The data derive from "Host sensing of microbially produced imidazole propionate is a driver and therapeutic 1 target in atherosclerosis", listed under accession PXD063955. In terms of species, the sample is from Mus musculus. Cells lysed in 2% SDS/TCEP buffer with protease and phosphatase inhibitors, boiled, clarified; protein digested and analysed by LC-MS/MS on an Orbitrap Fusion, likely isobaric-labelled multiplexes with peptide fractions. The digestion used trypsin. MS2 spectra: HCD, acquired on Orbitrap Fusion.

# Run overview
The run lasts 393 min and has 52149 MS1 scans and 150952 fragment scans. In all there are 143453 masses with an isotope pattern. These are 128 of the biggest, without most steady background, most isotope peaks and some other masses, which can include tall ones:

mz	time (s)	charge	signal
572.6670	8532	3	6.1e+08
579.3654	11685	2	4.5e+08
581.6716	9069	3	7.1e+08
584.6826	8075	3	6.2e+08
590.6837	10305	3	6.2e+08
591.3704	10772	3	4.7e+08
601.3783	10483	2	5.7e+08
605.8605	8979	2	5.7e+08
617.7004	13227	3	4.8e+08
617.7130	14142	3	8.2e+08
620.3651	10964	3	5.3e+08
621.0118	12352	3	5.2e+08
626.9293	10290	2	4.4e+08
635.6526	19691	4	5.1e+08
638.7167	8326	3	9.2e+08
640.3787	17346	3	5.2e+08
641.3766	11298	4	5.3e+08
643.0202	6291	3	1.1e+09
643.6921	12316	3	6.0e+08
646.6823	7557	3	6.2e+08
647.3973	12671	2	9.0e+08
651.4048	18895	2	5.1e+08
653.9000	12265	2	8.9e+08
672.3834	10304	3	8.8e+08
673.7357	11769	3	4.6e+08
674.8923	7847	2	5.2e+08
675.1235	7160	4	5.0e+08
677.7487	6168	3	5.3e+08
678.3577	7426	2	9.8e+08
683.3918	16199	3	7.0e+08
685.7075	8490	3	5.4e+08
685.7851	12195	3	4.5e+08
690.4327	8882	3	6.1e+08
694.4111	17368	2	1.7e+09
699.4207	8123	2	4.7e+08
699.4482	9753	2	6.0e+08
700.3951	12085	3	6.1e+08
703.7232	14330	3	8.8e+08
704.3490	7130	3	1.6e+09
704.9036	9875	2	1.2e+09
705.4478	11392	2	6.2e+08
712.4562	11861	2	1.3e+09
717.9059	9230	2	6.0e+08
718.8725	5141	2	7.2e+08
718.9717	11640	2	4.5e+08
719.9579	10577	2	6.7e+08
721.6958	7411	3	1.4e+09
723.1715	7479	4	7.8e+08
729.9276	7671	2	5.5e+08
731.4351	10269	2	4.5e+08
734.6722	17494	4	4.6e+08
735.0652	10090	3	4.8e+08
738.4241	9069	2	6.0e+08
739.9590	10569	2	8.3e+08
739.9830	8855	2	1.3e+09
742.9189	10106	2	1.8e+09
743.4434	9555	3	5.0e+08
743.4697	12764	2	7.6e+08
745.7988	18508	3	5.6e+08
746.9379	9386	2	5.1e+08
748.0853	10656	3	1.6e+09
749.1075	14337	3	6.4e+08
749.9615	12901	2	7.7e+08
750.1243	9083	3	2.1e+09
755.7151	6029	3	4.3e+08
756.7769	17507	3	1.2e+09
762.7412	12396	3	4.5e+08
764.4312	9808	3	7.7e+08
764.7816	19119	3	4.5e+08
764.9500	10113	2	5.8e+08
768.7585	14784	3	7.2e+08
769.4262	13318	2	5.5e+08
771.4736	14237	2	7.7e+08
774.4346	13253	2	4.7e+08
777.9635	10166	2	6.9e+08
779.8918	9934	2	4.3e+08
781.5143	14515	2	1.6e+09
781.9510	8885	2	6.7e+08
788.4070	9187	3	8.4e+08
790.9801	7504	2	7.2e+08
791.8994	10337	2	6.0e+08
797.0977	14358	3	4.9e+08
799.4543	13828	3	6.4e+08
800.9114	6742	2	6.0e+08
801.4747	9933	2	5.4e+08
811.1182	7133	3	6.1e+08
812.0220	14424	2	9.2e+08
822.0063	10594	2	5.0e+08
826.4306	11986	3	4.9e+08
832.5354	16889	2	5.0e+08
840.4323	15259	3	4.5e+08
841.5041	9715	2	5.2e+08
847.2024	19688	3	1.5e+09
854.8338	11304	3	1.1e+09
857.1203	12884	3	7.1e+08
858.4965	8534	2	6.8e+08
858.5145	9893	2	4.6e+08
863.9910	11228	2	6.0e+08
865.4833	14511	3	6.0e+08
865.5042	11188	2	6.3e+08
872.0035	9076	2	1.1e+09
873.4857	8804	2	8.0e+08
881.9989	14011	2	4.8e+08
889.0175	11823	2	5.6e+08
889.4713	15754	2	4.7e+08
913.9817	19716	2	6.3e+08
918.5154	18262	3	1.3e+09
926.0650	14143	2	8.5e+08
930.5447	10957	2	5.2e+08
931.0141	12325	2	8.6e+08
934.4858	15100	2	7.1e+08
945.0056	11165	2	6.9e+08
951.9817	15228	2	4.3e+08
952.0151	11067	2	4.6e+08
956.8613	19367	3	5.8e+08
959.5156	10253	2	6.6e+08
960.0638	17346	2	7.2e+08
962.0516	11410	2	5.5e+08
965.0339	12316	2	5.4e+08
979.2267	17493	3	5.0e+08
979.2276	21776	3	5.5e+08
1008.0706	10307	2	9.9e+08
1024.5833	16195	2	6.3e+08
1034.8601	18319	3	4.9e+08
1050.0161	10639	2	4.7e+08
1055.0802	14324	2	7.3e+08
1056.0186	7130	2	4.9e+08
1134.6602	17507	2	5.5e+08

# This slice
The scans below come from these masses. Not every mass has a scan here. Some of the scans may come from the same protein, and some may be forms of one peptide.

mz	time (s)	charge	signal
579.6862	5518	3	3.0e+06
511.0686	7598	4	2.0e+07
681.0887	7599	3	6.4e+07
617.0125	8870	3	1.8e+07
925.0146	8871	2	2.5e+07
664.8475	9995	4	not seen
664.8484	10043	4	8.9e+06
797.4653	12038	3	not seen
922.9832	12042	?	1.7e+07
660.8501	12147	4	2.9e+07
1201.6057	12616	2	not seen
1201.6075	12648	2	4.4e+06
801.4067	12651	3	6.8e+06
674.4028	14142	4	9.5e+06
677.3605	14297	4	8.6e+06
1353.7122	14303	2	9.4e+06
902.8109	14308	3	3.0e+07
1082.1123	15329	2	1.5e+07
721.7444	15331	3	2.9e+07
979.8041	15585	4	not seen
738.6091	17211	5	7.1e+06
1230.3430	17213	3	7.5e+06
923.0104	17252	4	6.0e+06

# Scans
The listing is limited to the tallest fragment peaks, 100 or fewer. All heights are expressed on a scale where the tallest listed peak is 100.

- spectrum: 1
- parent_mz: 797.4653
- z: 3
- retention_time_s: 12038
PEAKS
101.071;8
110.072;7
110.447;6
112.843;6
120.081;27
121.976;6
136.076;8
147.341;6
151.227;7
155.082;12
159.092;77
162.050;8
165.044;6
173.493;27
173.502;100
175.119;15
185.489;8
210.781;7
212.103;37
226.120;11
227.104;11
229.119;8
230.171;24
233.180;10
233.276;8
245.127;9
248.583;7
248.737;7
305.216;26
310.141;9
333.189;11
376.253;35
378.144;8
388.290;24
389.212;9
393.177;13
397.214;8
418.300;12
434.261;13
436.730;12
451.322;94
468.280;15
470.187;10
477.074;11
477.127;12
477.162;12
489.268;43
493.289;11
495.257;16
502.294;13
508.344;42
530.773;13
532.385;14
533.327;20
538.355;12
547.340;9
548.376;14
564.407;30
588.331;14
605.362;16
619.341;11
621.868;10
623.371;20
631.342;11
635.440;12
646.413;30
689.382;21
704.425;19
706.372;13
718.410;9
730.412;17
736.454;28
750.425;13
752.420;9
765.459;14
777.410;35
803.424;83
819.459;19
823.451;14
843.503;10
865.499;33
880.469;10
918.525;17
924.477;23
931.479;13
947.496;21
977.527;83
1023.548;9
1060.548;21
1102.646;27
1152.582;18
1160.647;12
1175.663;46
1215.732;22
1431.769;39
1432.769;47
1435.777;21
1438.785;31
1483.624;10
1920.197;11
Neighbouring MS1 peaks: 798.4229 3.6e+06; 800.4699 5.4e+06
Fragment matches: {"y1": 451.322, "y8": 1175.663, "y5": 865.499, "y2": 564.407, "y4": 736.454, "b8": 1102.646, "intact tag": 305.216, "b9": 1215.732, "b4": 704.425, "b13-NH3++": 819.459, "b6": 918.525, "b2": 532.385, "y8++": 588.331}
Putative peptide: VK(tmtpro)GDVDLALPNVEGDLK(tmtpro) (confidence 99%)

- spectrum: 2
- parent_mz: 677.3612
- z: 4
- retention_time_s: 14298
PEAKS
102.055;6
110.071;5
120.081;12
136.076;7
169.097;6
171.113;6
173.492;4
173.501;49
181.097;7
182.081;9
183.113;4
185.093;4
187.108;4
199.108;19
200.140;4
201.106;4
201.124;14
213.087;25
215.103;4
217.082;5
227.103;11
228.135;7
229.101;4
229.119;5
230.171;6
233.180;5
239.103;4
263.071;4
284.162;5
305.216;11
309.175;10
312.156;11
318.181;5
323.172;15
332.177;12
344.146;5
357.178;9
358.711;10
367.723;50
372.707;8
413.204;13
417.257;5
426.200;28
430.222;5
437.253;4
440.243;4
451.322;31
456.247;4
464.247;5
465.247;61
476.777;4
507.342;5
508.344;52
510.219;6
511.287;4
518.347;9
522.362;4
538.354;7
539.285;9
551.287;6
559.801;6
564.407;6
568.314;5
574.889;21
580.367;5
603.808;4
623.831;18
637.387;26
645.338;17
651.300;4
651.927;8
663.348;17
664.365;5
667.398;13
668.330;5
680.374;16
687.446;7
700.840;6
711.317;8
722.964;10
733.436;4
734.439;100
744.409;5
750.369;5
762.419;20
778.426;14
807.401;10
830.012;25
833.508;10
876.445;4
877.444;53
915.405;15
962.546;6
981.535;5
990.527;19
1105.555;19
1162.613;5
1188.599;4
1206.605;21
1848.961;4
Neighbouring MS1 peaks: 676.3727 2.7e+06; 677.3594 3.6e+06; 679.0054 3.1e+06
Fragment matches: {"y4": 734.439, "b1": 465.247, "b5": 877.444, "y2": 508.344, "y4++": 367.723, "y1": 451.322, "internal-PDVN": 426.200, "y3": 637.387, "internal-PD": 213.087, "b8": 1206.605, "b4": 762.419, "b7": 1105.555, "b6": 990.527, "internal-PT": 199.108, "b3-H2O": 645.338, "b3": 663.348, "internal-TV": 201.124, "internal-PTVD": 413.204, "internal-PE": 227.103, "internal-PDV": 312.156, "intact tag": 305.216, "y5": 833.508, "internal-PDVNI": 539.285, "internal-NIE": 357.178, "internal-PT-H2O": 181.097, "internal-NI": 228.135, "imm E": 102.055, "internal-PT-CO": 171.113, "y6": 962.546, "internal-PDVNIE": 668.330, "internal-DT": 217.082, "internal-DID": 344.146, "b4-H2O": 744.409, "internal-DI": 229.119, "y5++": 417.257, "internal-NI-CO": 200.140, "internal-VNIE": 456.247, "internal-VD-CO": 187.108, "b8-H2O": 1188.599, "internal-PD-CO": 185.093, "internal-VD": 215.103, "internal-TV-H2O": 183.113, "a1": 437.253}
Putative peptide: (tmtpro)-C(cam)PTVDIDTPDVNIEVPEGK(tmtpro) (confidence 99%)

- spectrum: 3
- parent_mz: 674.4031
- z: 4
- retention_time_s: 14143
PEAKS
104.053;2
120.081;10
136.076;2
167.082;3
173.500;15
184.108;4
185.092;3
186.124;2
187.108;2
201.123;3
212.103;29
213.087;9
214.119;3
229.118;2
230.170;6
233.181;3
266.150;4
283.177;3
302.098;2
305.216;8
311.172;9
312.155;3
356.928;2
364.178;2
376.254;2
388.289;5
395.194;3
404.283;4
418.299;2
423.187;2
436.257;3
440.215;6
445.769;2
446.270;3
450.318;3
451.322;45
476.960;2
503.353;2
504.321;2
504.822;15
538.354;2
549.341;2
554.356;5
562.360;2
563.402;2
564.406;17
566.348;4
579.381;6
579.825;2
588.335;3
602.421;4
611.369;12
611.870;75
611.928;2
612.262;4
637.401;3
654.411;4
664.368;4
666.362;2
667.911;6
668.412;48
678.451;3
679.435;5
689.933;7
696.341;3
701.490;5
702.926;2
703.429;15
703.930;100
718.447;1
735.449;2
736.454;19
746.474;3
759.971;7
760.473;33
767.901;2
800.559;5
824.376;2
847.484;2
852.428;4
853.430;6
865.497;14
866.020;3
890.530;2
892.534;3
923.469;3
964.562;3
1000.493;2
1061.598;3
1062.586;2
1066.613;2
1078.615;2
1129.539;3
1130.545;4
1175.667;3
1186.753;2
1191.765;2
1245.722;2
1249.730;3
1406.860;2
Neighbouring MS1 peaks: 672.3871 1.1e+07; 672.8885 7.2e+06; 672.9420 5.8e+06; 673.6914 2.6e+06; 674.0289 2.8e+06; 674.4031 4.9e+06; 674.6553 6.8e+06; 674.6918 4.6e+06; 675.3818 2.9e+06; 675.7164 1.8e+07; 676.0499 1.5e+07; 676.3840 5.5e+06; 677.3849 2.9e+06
Compared with scan 1, the neutral mass is about 304.21 Da heavier. Shared peaks include that scan's y1, y2, y4, y5, y8 and y8++. Moved by the same mass: that scan's b8 to 1406.860.
Fragment matches: {"b8++": 703.930, "b6++": 611.870, "b7++": 668.412, "y1": 451.322, "b9++": 760.473, "internal-PN": 212.103, "y4": 736.454, "y2": 564.406, "b4++": 504.822, "y5": 865.497, "internal-PNV": 311.172, "intact tag": 305.216, "internal-PNVE": 440.215, "b5++": 554.356, "y3": 679.435, "internal-PNVEGD": 612.262, "b1": 404.283, "internal-PN-CO": 184.108, "y6": 964.562, "b11++": 866.020, "y8": 1175.667, "internal-DL-CO": 201.123, "y8++": 588.335, "internal-NV": 214.119, "y5-H2O": 847.484, "internal-NV-CO": 186.124, "internal-DL": 229.118, "y7": 1078.615, "b8": 1406.860, "y8-NH3++": 579.825, "internal-EGD": 302.098, "y4-H2O": 718.447}
Putative peptide: (tmtpro)-VK(tmtpro)GDVDLALPNVEGDLK(tmtpro) (confidence 99%)

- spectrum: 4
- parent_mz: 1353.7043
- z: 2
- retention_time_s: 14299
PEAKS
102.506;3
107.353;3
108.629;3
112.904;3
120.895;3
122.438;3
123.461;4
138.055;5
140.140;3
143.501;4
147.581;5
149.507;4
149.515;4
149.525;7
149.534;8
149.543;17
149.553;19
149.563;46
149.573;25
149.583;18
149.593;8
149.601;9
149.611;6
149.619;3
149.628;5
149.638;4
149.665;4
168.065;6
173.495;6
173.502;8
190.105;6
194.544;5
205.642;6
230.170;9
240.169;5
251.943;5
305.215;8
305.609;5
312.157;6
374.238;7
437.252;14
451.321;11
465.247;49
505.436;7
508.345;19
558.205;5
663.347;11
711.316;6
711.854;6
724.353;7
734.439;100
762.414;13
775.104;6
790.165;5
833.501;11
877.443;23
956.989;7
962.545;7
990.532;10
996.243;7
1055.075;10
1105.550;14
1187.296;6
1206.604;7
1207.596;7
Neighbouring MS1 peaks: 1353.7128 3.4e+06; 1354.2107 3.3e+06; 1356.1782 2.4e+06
The same neutral mass as scan 2, in a different charge state and at about the same time. Shared peaks include that scan's b6, b7, b8, y1, y2, y4, y5 and y6.
Fragment matches: {"y4": 734.439, "b1": 465.247, "b5": 877.443, "y2": 508.345, "a1": 437.252, "b7": 1105.550, "b4": 762.414, "y5": 833.501, "y1": 451.321, "b3": 663.347, "b6": 990.532, "intact tag": 305.215, "y6": 962.545, "b8": 1206.604, "internal-PDV": 312.157}
Putative peptide: (tmtpro)-C(cam)PTVDIDTPDVNIEVPEGK(tmtpro) (confidence 90%)

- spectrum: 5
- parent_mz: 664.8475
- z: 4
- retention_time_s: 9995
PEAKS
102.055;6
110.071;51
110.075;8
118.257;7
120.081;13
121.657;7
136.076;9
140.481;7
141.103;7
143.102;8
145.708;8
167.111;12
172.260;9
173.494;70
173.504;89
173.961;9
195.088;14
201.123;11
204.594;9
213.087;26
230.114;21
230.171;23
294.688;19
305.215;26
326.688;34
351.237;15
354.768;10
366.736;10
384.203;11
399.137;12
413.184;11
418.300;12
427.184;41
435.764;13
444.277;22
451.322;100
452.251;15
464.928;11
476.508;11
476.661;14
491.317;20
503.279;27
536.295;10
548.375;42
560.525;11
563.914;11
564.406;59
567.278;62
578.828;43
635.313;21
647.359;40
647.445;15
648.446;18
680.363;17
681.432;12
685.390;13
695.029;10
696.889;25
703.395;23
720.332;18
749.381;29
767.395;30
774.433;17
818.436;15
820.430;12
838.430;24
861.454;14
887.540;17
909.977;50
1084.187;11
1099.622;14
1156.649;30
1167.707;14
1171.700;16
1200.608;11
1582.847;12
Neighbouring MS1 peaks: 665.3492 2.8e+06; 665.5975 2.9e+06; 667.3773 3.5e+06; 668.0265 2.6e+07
Fragment matches: {"y1": 451.322, "b2": 567.278, "y2": 564.406, "imm H": 110.071, "y13++": 909.977, "y7++": 578.828, "internal-PDVD": 427.184, "y8++": 647.359, "y7": 1156.649, "b4": 767.395, "b4-H2O": 749.381, "y10+++": 503.279, "intact tag": 305.215, "internal-PD": 213.087, "y9++": 696.889, "b5": 838.430, "b4-CH4SO": 703.395, "y4++": 444.277, "b3": 680.363, "y4": 887.540, "b5-CH4SO": 774.433, "b1": 452.251, "y3++": 351.237, "y6": 1099.622, "y12++": 861.454, "internal-HG": 195.088, "y4-NH3++": 435.764, "b5-H2O": 820.430, "y9+++": 464.928, "b9-CH4SO": 1200.608, "internal-IS": 201.123, "y11+++": 536.295}
Putative peptide: (tmtpro)-M(ox)DISAPDVDVHGPDWHLK(tmtpro) (confidence 99%)

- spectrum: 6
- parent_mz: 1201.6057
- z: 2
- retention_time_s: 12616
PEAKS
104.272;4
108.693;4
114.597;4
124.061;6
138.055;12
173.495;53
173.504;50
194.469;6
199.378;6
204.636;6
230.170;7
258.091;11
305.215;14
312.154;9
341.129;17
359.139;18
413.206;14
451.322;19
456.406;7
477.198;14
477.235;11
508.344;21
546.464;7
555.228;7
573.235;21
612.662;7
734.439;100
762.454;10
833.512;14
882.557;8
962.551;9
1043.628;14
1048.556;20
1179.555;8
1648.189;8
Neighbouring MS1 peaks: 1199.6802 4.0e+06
Relative to scan 4, the neutral mass is about 304.20 Da lighter. Recurring here: scan 4's y1, y2, y4, y5 and y6. Moved by the same mass: scan 4's b5 to 573.235.
Fragment matches: {"y4": 734.439, "y2": 508.344, "b5": 573.235, "y1": 451.322, "b3": 359.139, "b3-H2O": 341.129, "internal-PTVD": 413.206, "intact tag": 305.215, "y5": 833.512, "b2": 258.091, "y6": 962.551, "internal-PDV": 312.154, "b5-H2O": 555.228}
Putative peptide: C(cam)PTVDIDTPDVNIEVPEGK(tmtpro) (confidence 90%)

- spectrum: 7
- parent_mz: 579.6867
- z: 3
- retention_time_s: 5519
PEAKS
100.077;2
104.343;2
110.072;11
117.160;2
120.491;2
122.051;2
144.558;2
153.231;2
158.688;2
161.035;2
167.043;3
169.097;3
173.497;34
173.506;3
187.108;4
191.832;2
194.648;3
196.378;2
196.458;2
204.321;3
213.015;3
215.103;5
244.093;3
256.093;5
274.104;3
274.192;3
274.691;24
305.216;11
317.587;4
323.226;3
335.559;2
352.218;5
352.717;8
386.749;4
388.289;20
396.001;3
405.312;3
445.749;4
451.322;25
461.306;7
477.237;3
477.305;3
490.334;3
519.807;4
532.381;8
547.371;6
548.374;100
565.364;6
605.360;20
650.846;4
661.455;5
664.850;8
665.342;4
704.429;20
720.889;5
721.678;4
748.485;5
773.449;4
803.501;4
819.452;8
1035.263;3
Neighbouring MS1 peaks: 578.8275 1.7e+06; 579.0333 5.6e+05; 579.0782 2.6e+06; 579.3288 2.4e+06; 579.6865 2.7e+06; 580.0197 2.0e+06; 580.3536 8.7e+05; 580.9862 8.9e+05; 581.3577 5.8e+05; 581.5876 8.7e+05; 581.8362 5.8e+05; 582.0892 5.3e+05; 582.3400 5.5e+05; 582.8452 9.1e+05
Fragment matches: {"y2": 548.374, "y1": 451.322, "y2++": 274.691, "b4": 704.429, "internal-K(tmtpro)GD": 605.360, "intact tag": 305.216, "b4++": 352.717, "b2": 532.381, "internal-DV": 215.103, "internal-DAS-H2O": 256.093, "y4": 748.485, "y3": 661.455, "b5": 803.501, "internal-DV-CO": 187.108, "internal-K(tmtpro)G": 490.334, "internal-DAS": 274.104}
Putative peptide: VK(tmtpro)GDVDASLPK(tmtpro) (confidence 99%)

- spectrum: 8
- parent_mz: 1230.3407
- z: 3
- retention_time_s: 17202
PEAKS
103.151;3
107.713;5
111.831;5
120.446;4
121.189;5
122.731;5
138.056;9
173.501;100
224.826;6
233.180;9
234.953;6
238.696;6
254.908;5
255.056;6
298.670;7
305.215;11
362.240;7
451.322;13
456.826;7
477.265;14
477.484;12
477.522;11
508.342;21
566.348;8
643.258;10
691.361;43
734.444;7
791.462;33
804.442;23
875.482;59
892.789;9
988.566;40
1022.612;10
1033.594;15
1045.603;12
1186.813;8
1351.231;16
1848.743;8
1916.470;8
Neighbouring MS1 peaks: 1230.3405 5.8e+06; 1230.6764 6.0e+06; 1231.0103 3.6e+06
Fragment matches: {"b6": 875.482, "b4": 691.361, "b7": 988.566, "y5": 791.462, "b5": 804.442, "y2": 508.342, "y20++": 1351.231, "y7": 1033.594, "b2": 477.265, "y1": 451.322, "y14++": 1045.603, "intact tag": 305.215, "y4": 734.444, "b1": 362.240}
Putative peptide: (tmtpro)-GDVDLALPNVEGDLK(tmtpro)GPEIDIEGPEGK(tmtpro) (confidence 90%)

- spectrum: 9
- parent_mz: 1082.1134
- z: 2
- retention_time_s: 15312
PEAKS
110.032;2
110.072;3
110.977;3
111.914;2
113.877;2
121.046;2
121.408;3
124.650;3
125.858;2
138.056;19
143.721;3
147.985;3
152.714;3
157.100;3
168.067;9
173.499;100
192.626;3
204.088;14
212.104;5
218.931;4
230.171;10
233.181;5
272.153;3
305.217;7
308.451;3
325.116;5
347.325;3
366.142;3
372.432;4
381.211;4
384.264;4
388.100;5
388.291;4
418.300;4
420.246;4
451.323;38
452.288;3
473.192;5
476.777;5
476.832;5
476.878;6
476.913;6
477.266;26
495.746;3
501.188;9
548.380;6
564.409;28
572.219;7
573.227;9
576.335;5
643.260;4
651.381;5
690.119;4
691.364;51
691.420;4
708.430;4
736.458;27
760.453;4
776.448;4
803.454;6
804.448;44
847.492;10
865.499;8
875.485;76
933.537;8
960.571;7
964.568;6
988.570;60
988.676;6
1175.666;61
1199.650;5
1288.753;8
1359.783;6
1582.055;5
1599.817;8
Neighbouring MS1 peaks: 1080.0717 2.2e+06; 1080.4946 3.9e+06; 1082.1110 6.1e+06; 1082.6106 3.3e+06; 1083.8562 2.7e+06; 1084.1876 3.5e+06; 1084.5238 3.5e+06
Compared with scan 1, this peptide measures about 227.16 Da lighter. The peaks in common include scan 1's y1, y2, y4, y5 and y8. Shifted by that mass: that scan's b4 to 477.266 (b2 here), b6 to 691.364 (b4 here), b8 to 875.485 (b6 here), b9 to 988.570 (b7 here).
Fragment matches: {"b6": 875.485, "y8": 1175.666, "b7": 988.570, "b4": 691.364, "b5": 804.448, "y1": 451.323, "y2": 564.409, "y4": 736.458, "b2": 477.266, "y5-H2O": 847.492, "b13": 1599.817, "y9": 1288.753, "y5": 865.499, "intact tag": 305.217, "a7": 960.571, "y10": 1359.783, "y6": 964.568, "b3": 576.335, "internal-PN": 212.104, "a5": 776.448}
Putative peptide: (tmtpro)-GDVDLALPNVEGDLK(tmtpro) (confidence 99%)

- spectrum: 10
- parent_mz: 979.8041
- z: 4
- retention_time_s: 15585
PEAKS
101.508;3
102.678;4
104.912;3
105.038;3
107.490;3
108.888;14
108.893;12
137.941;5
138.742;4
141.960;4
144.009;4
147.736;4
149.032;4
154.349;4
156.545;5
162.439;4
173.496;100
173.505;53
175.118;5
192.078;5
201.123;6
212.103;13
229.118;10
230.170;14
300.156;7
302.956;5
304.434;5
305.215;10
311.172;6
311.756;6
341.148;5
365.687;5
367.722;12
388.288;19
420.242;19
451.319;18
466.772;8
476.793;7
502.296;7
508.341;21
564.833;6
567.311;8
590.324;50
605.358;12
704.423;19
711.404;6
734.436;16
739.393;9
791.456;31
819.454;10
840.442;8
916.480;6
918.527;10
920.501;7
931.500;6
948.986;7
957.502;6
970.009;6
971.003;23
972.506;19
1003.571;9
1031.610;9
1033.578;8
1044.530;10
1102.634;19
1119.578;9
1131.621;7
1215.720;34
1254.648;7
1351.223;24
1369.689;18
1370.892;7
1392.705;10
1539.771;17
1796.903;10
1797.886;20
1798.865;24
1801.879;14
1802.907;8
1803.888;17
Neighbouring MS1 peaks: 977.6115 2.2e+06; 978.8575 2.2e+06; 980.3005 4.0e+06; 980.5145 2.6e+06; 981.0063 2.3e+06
Against scan 8, this peptide measures about 227.19 Da heavier. The peaks in common include that scan's y1, y2, y4, y5, y7 and y20++. Moved by the same mass: scan 8's b5 to 1031.610 (b7 here).
Fragment matches: {"b9": 1215.720, "y5": 791.456, "y20++": 1351.223, "y2": 508.341, "b8": 1102.634, "b4": 704.423, "y1": 451.319, "y4": 734.436, "y4++": 367.722, "internal-K(tmtpro)GD": 605.358, "b13-NH3++": 819.454, "intact tag": 305.215, "b6": 918.527, "b7": 1031.610, "y7": 1033.578, "y6": 920.501, "y16++": 1131.621, "internal-DLA": 300.156, "internal-PNV": 311.172}
Putative peptide: VK(tmtpro)GDVDLALPNVEGDLK(tmtpro)GPEIDIEGPEGK(tmtpro) (confidence 90%)

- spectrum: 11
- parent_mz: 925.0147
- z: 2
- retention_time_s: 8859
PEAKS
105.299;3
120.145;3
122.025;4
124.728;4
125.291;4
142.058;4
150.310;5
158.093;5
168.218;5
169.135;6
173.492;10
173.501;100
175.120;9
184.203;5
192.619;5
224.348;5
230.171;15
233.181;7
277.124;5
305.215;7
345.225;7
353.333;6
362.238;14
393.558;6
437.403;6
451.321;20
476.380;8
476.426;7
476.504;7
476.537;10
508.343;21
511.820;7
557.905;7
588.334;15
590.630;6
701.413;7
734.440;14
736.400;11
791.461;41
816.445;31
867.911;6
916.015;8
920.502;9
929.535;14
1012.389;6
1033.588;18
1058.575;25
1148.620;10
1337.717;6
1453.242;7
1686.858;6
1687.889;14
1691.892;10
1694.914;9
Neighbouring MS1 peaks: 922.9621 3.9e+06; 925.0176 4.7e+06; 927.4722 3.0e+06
Compared with scan 8, this peptide measures about 1839.99 Da lighter. Shared peaks include scan 8's b1, y1, y2, y4, y5 and y7.
Fragment matches: {"y5": 791.461, "b5": 816.445, "b7": 1058.575, "y2": 508.343, "y1": 451.321, "y7": 1033.588, "b3": 588.334, "b6": 929.535, "b1": 362.238, "y4": 734.440, "y8": 1148.620, "y6": 920.502, "precursor-H2O++": 916.015, "b4": 701.413, "intact tag": 305.215}
Putative peptide: (tmtpro)-GPEIDIEGPEGK(tmtpro) (confidence 99%)

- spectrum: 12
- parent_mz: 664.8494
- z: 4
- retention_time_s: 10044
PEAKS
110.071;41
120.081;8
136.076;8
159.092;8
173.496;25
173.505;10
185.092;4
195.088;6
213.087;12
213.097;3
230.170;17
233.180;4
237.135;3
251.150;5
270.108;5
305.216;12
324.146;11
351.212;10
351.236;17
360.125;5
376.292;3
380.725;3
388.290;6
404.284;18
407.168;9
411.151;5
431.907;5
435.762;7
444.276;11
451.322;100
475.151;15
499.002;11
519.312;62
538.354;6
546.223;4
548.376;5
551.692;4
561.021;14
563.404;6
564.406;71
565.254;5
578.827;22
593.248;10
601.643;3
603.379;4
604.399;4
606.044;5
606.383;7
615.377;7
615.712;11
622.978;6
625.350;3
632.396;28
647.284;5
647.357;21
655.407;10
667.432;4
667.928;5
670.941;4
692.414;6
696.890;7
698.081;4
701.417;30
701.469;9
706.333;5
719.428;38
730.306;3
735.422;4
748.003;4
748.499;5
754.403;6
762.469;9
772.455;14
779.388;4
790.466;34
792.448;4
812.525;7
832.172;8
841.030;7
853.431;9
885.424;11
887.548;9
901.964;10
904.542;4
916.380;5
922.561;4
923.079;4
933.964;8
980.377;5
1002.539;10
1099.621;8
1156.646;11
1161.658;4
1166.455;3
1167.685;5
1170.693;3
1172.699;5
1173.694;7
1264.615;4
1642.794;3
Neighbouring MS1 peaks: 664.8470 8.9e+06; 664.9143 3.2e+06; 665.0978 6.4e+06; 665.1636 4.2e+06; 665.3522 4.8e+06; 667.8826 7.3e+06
Fragment matches: {"y1": 451.322, "y2": 564.406, "b2": 519.312, "imm H": 110.071, "b4": 719.428, "b5": 790.466, "b4-H2O": 701.417, "b3": 632.396, "y7++": 578.827, "y8++": 647.357, "b1": 404.284, "y3++": 351.236, "internal-PDM(ox)D": 475.151, "b5-H2O": 772.455, "intact tag": 305.216, "internal-PD": 213.087, "b14++": 885.424, "internal-WH": 324.146, "y4++": 444.276, "y7": 1156.646, "y13-CH4SO++": 901.964, "b7": 1002.539, "y3": 701.469, "a5": 762.469, "y4": 887.548, "internal-HGPD": 407.168, "y13++": 933.964, "imm W": 159.092, "y6": 1099.621, "y9++": 696.890, "y4-NH3++": 435.762, "internal-HG": 195.088, "y10++": 754.403, "y13+++": 622.978, "internal-GPD": 270.108, "internal-PDM(ox)": 360.125, "internal-HL": 251.150, "y8+++": 431.907, "a3": 604.399, "b9": 1264.615, "internal-PD-CO": 185.092, "b12++": 779.388, "a1": 376.292, "internal-VH": 237.135}
Putative peptide: (tmtpro)-VDISAPDM(ox)DVHGPDWHLK(tmtpro) (confidence 99%)

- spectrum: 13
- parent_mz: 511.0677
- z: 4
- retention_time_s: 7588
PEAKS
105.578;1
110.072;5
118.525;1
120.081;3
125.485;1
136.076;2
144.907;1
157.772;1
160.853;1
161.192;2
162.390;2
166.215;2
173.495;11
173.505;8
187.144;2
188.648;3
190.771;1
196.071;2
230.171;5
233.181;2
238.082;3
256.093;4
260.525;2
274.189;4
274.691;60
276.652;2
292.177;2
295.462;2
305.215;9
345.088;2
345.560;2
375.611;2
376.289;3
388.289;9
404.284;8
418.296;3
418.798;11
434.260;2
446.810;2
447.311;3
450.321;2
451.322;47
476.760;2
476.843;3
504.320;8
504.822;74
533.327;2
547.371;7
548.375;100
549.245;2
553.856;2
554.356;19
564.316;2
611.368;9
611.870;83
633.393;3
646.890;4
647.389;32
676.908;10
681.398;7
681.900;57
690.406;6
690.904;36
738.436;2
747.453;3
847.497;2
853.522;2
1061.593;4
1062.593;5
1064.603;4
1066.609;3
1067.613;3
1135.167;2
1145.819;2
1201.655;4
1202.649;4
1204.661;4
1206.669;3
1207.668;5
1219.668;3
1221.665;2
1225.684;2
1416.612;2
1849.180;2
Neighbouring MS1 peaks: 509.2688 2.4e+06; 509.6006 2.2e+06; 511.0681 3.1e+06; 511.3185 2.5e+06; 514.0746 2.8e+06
Compared with scan 7, the neutral mass is about 304.20 Da heavier. Recurring here: that scan's y1, y2 and y2++. Moved by the same mass, divided by the ion's charge: that scan's b4++ to 504.822.
Fragment matches: {"y2": 548.375, "b6++": 611.870, "b4++": 504.822, "y2++": 274.691, "b8-H2O++": 681.900, "y1": 451.322, "b8++": 690.904, "b7++": 647.389, "b5++": 554.356, "b2++": 418.798, "intact tag": 305.215, "b1": 404.284, "a1": 376.289, "b3++": 447.311, "b9++": 747.453, "b9-H2O++": 738.436}
Putative peptide: (tmtpro)-VK(tmtpro)GDVDASLPK(tmtpro) (confidence 99%)

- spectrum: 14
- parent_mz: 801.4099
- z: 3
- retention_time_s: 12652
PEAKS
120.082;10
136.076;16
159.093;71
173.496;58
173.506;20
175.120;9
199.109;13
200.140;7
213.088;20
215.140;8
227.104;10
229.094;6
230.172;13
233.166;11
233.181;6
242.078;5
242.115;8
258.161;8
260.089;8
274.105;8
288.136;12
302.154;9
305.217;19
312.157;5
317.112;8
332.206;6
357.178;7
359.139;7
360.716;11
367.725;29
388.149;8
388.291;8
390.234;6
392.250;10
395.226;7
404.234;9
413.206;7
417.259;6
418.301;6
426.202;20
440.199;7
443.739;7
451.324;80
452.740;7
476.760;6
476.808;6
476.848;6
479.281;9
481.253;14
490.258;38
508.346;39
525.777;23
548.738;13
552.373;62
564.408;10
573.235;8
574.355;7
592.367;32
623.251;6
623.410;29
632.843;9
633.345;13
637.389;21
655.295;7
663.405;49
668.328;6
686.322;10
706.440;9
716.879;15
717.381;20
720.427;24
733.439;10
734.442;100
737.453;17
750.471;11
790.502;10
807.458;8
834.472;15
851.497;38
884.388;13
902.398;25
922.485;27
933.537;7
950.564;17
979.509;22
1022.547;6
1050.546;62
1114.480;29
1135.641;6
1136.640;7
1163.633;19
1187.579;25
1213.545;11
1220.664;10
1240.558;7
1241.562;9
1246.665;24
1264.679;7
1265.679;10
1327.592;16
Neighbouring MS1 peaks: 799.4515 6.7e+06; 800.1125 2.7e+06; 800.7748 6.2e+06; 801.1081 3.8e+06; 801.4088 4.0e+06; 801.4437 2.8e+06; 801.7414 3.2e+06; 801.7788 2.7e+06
Same neutral mass as scan 6, in a different charge state. Shared peaks include that scan's b3, b5, y1, y2 and y4.
Fragment matches: {"y4": 734.442, "y1": 451.324, "y2": 508.346, "b10": 1114.480, "y4++": 367.725, "b8": 902.398, "y3": 637.389, "internal-PDVN": 426.202, "intact tag": 305.217, "b12": 1327.592, "b8-H2O": 884.388, "b11": 1213.545, "b6": 686.322, "b5": 573.235, "internal-PTVD": 413.206, "b4-H2O": 440.199, "internal-NIE": 357.178, "b3": 359.139, "y5++": 417.259, "internal-PDVNIE": 668.328, "y16++": 1022.547, "internal-PDV": 312.157}
Putative peptide: C(cam)PTVDIDTPDVNIEVPEGK(tmtpro) (confidence 99%)

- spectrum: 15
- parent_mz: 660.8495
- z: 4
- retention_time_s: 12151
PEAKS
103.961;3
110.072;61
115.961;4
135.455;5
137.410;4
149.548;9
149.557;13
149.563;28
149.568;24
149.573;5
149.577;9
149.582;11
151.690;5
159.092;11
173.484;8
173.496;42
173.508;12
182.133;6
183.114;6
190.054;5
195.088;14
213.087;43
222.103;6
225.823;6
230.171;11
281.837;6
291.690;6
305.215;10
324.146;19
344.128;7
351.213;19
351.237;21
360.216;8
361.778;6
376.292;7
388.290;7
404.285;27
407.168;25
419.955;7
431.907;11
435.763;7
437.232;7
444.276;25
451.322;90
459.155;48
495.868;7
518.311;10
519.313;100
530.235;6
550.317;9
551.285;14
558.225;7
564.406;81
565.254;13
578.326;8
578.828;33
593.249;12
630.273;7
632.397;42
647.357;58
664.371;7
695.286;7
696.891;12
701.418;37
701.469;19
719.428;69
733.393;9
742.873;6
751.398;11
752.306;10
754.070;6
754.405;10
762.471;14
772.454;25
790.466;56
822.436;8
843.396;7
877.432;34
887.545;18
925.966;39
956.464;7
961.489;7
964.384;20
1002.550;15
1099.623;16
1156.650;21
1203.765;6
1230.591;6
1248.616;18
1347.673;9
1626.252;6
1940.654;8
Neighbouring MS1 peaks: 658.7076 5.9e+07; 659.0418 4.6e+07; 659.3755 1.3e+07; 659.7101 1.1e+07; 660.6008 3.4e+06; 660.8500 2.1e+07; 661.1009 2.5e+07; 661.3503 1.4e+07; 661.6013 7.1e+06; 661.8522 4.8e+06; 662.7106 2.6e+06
Relative to scan 12, the neutral mass is about 16.00 Da lighter. Recurring here: that scan's y4++, y6, y7, y7++, y8++, y8+++, y9++ and y10++. Shifted by that mass, divided by the ion's charge: that scan's b9 to 1248.616, b14++ to 877.432, y13++ to 925.966.
Fragment matches: {"b2": 519.313, "y1": 451.322, "y2": 564.406, "b4": 719.428, "imm H": 110.072, "y8++": 647.357, "b5": 790.466, "internal-PDMD": 459.155, "internal-PD": 213.087, "b3": 632.397, "y13++": 925.966, "b4-H2O": 701.418, "b14++": 877.432, "y7++": 578.828, "b1": 404.285, "internal-HGPD": 407.168, "y4++": 444.276, "b5-H2O": 772.454, "y3++": 351.237, "y7": 1156.650, "internal-WH": 324.146, "y3": 701.469, "b9": 1248.616, "y4": 887.545, "y6": 1099.623, "b7": 1002.550, "a5": 762.471, "internal-HG": 195.088, "y9++": 696.891, "y8+++": 431.907, "imm W": 159.092, "intact tag": 305.215, "y10++": 754.405, "b10": 1347.673, "y6++": 550.317, "internal-PDM": 344.128, "internal-WHL": 437.232, "y4-NH3++": 435.763, "a1": 376.292, "y14++": 961.489, "internal-PDMDVH": 695.286, "internal-PDMDV": 558.225, "b11++": 742.873}
Putative peptide: (tmtpro)-VDISAPDMDVHGPDWHLK(tmtpro) (confidence 99%)

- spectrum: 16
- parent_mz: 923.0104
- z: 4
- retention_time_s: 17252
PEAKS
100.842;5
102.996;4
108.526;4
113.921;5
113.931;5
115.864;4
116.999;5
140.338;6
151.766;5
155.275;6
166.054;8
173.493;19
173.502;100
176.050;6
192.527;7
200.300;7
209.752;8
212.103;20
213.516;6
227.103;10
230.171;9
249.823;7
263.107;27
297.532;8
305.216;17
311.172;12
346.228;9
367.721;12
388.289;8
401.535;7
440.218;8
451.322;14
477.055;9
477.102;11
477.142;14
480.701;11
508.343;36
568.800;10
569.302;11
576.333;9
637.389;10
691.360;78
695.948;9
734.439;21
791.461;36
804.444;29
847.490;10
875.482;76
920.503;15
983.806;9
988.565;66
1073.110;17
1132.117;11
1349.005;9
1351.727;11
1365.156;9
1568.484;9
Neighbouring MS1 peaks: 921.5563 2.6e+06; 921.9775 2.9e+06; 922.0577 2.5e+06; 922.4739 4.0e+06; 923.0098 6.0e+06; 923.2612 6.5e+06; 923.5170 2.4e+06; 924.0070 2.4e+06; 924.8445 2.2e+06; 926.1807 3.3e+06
Same neutral mass as scan 8, at another charge. Recurring here: that scan's b4, b5, b6, b7, y1, y2, y4 and y5.
Fragment matches: {"b4": 691.360, "b6": 875.482, "b7": 988.565, "y5": 791.461, "y2": 508.343, "b5": 804.444, "y4": 734.439, "internal-PN": 212.103, "intact tag": 305.216, "b15++": 1073.110, "y6": 920.503, "y1": 451.322, "y4++": 367.721, "internal-PNV": 311.172, "a6": 847.490, "internal-PE": 227.103, "y3": 637.389, "b3": 576.333, "internal-PNVE": 440.218}
Putative peptide: (tmtpro)-GDVDLALPNVEGDLK(tmtpro)GPEIDIEGPEGK(tmtpro) (confidence 90%)

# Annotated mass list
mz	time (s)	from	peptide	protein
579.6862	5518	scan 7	VK(tmtpro)GDVDASLPK(tmtpro)	Ahnak
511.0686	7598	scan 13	(tmtpro)-VK(tmtpro)GDVDASLPK(tmtpro)	Ahnak
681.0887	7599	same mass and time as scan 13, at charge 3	(tmtpro)-VK(tmtpro)GDVDASLPK(tmtpro)	Ahnak
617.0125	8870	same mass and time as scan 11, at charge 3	(tmtpro)-GPEIDIEGPEGK(tmtpro)	Ahnak
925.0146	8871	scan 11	(tmtpro)-GPEIDIEGPEGK(tmtpro)	Ahnak
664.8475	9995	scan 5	(tmtpro)-M(ox)DISAPDVDVHGPDWHLK(tmtpro)	Ahnak
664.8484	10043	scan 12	(tmtpro)-VDISAPDM(ox)DVHGPDWHLK(tmtpro)	Ahnak
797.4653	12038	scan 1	VK(tmtpro)GDVDLALPNVEGDLK(tmtpro)	Ahnak
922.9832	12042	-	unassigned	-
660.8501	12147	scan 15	(tmtpro)-VDISAPDMDVHGPDWHLK(tmtpro)	Ahnak
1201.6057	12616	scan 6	C(cam)PTVDIDTPDVNIEVPEGK(tmtpro)	Ahnak
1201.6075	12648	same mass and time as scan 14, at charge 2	C(cam)PTVDIDTPDVNIEVPEGK(tmtpro)	Ahnak
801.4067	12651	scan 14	C(cam)PTVDIDTPDVNIEVPEGK(tmtpro)	Ahnak
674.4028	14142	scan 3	(tmtpro)-VK(tmtpro)GDVDLALPNVEGDLK(tmtpro)	Ahnak
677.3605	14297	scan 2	(tmtpro)-C(cam)PTVDIDTPDVNIEVPEGK(tmtpro)	Ahnak
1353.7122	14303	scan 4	(tmtpro)-C(cam)PTVDIDTPDVNIEVPEGK(tmtpro)	Ahnak
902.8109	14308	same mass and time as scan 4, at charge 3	(tmtpro)-C(cam)PTVDIDTPDVNIEVPEGK(tmtpro)	Ahnak
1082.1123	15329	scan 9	(tmtpro)-GDVDLALPNVEGDLK(tmtpro)	Ahnak
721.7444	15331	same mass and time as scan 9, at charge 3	(tmtpro)-GDVDLALPNVEGDLK(tmtpro)	Ahnak
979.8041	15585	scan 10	VK(tmtpro)GDVDLALPNVEGDLK(tmtpro)GPEIDIEGPEGK(tmtpro)	Ahnak
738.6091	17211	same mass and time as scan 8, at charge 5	(tmtpro)-GDVDLALPNVEGDLK(tmtpro)GPEIDIEGPEGK(tmtpro)	Ahnak
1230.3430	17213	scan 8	(tmtpro)-GDVDLALPNVEGDLK(tmtpro)GPEIDIEGPEGK(tmtpro)	Ahnak
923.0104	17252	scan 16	(tmtpro)-GDVDLALPNVEGDLK(tmtpro)GPEIDIEGPEGK(tmtpro)	Ahnak

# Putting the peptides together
- Scans 1, 2, 3, 4, 5, 6, 7, 8, 9, 10, 11, 12, 13, 14, 15 and 16: 9 peptides of AHNAK nucleoprotein (Ahnak, E9Q616). These scans cover residues 3948-3965, 4076-4093, 4177-4187, 4201-4219 and 4251-4279 of its 5656 residues.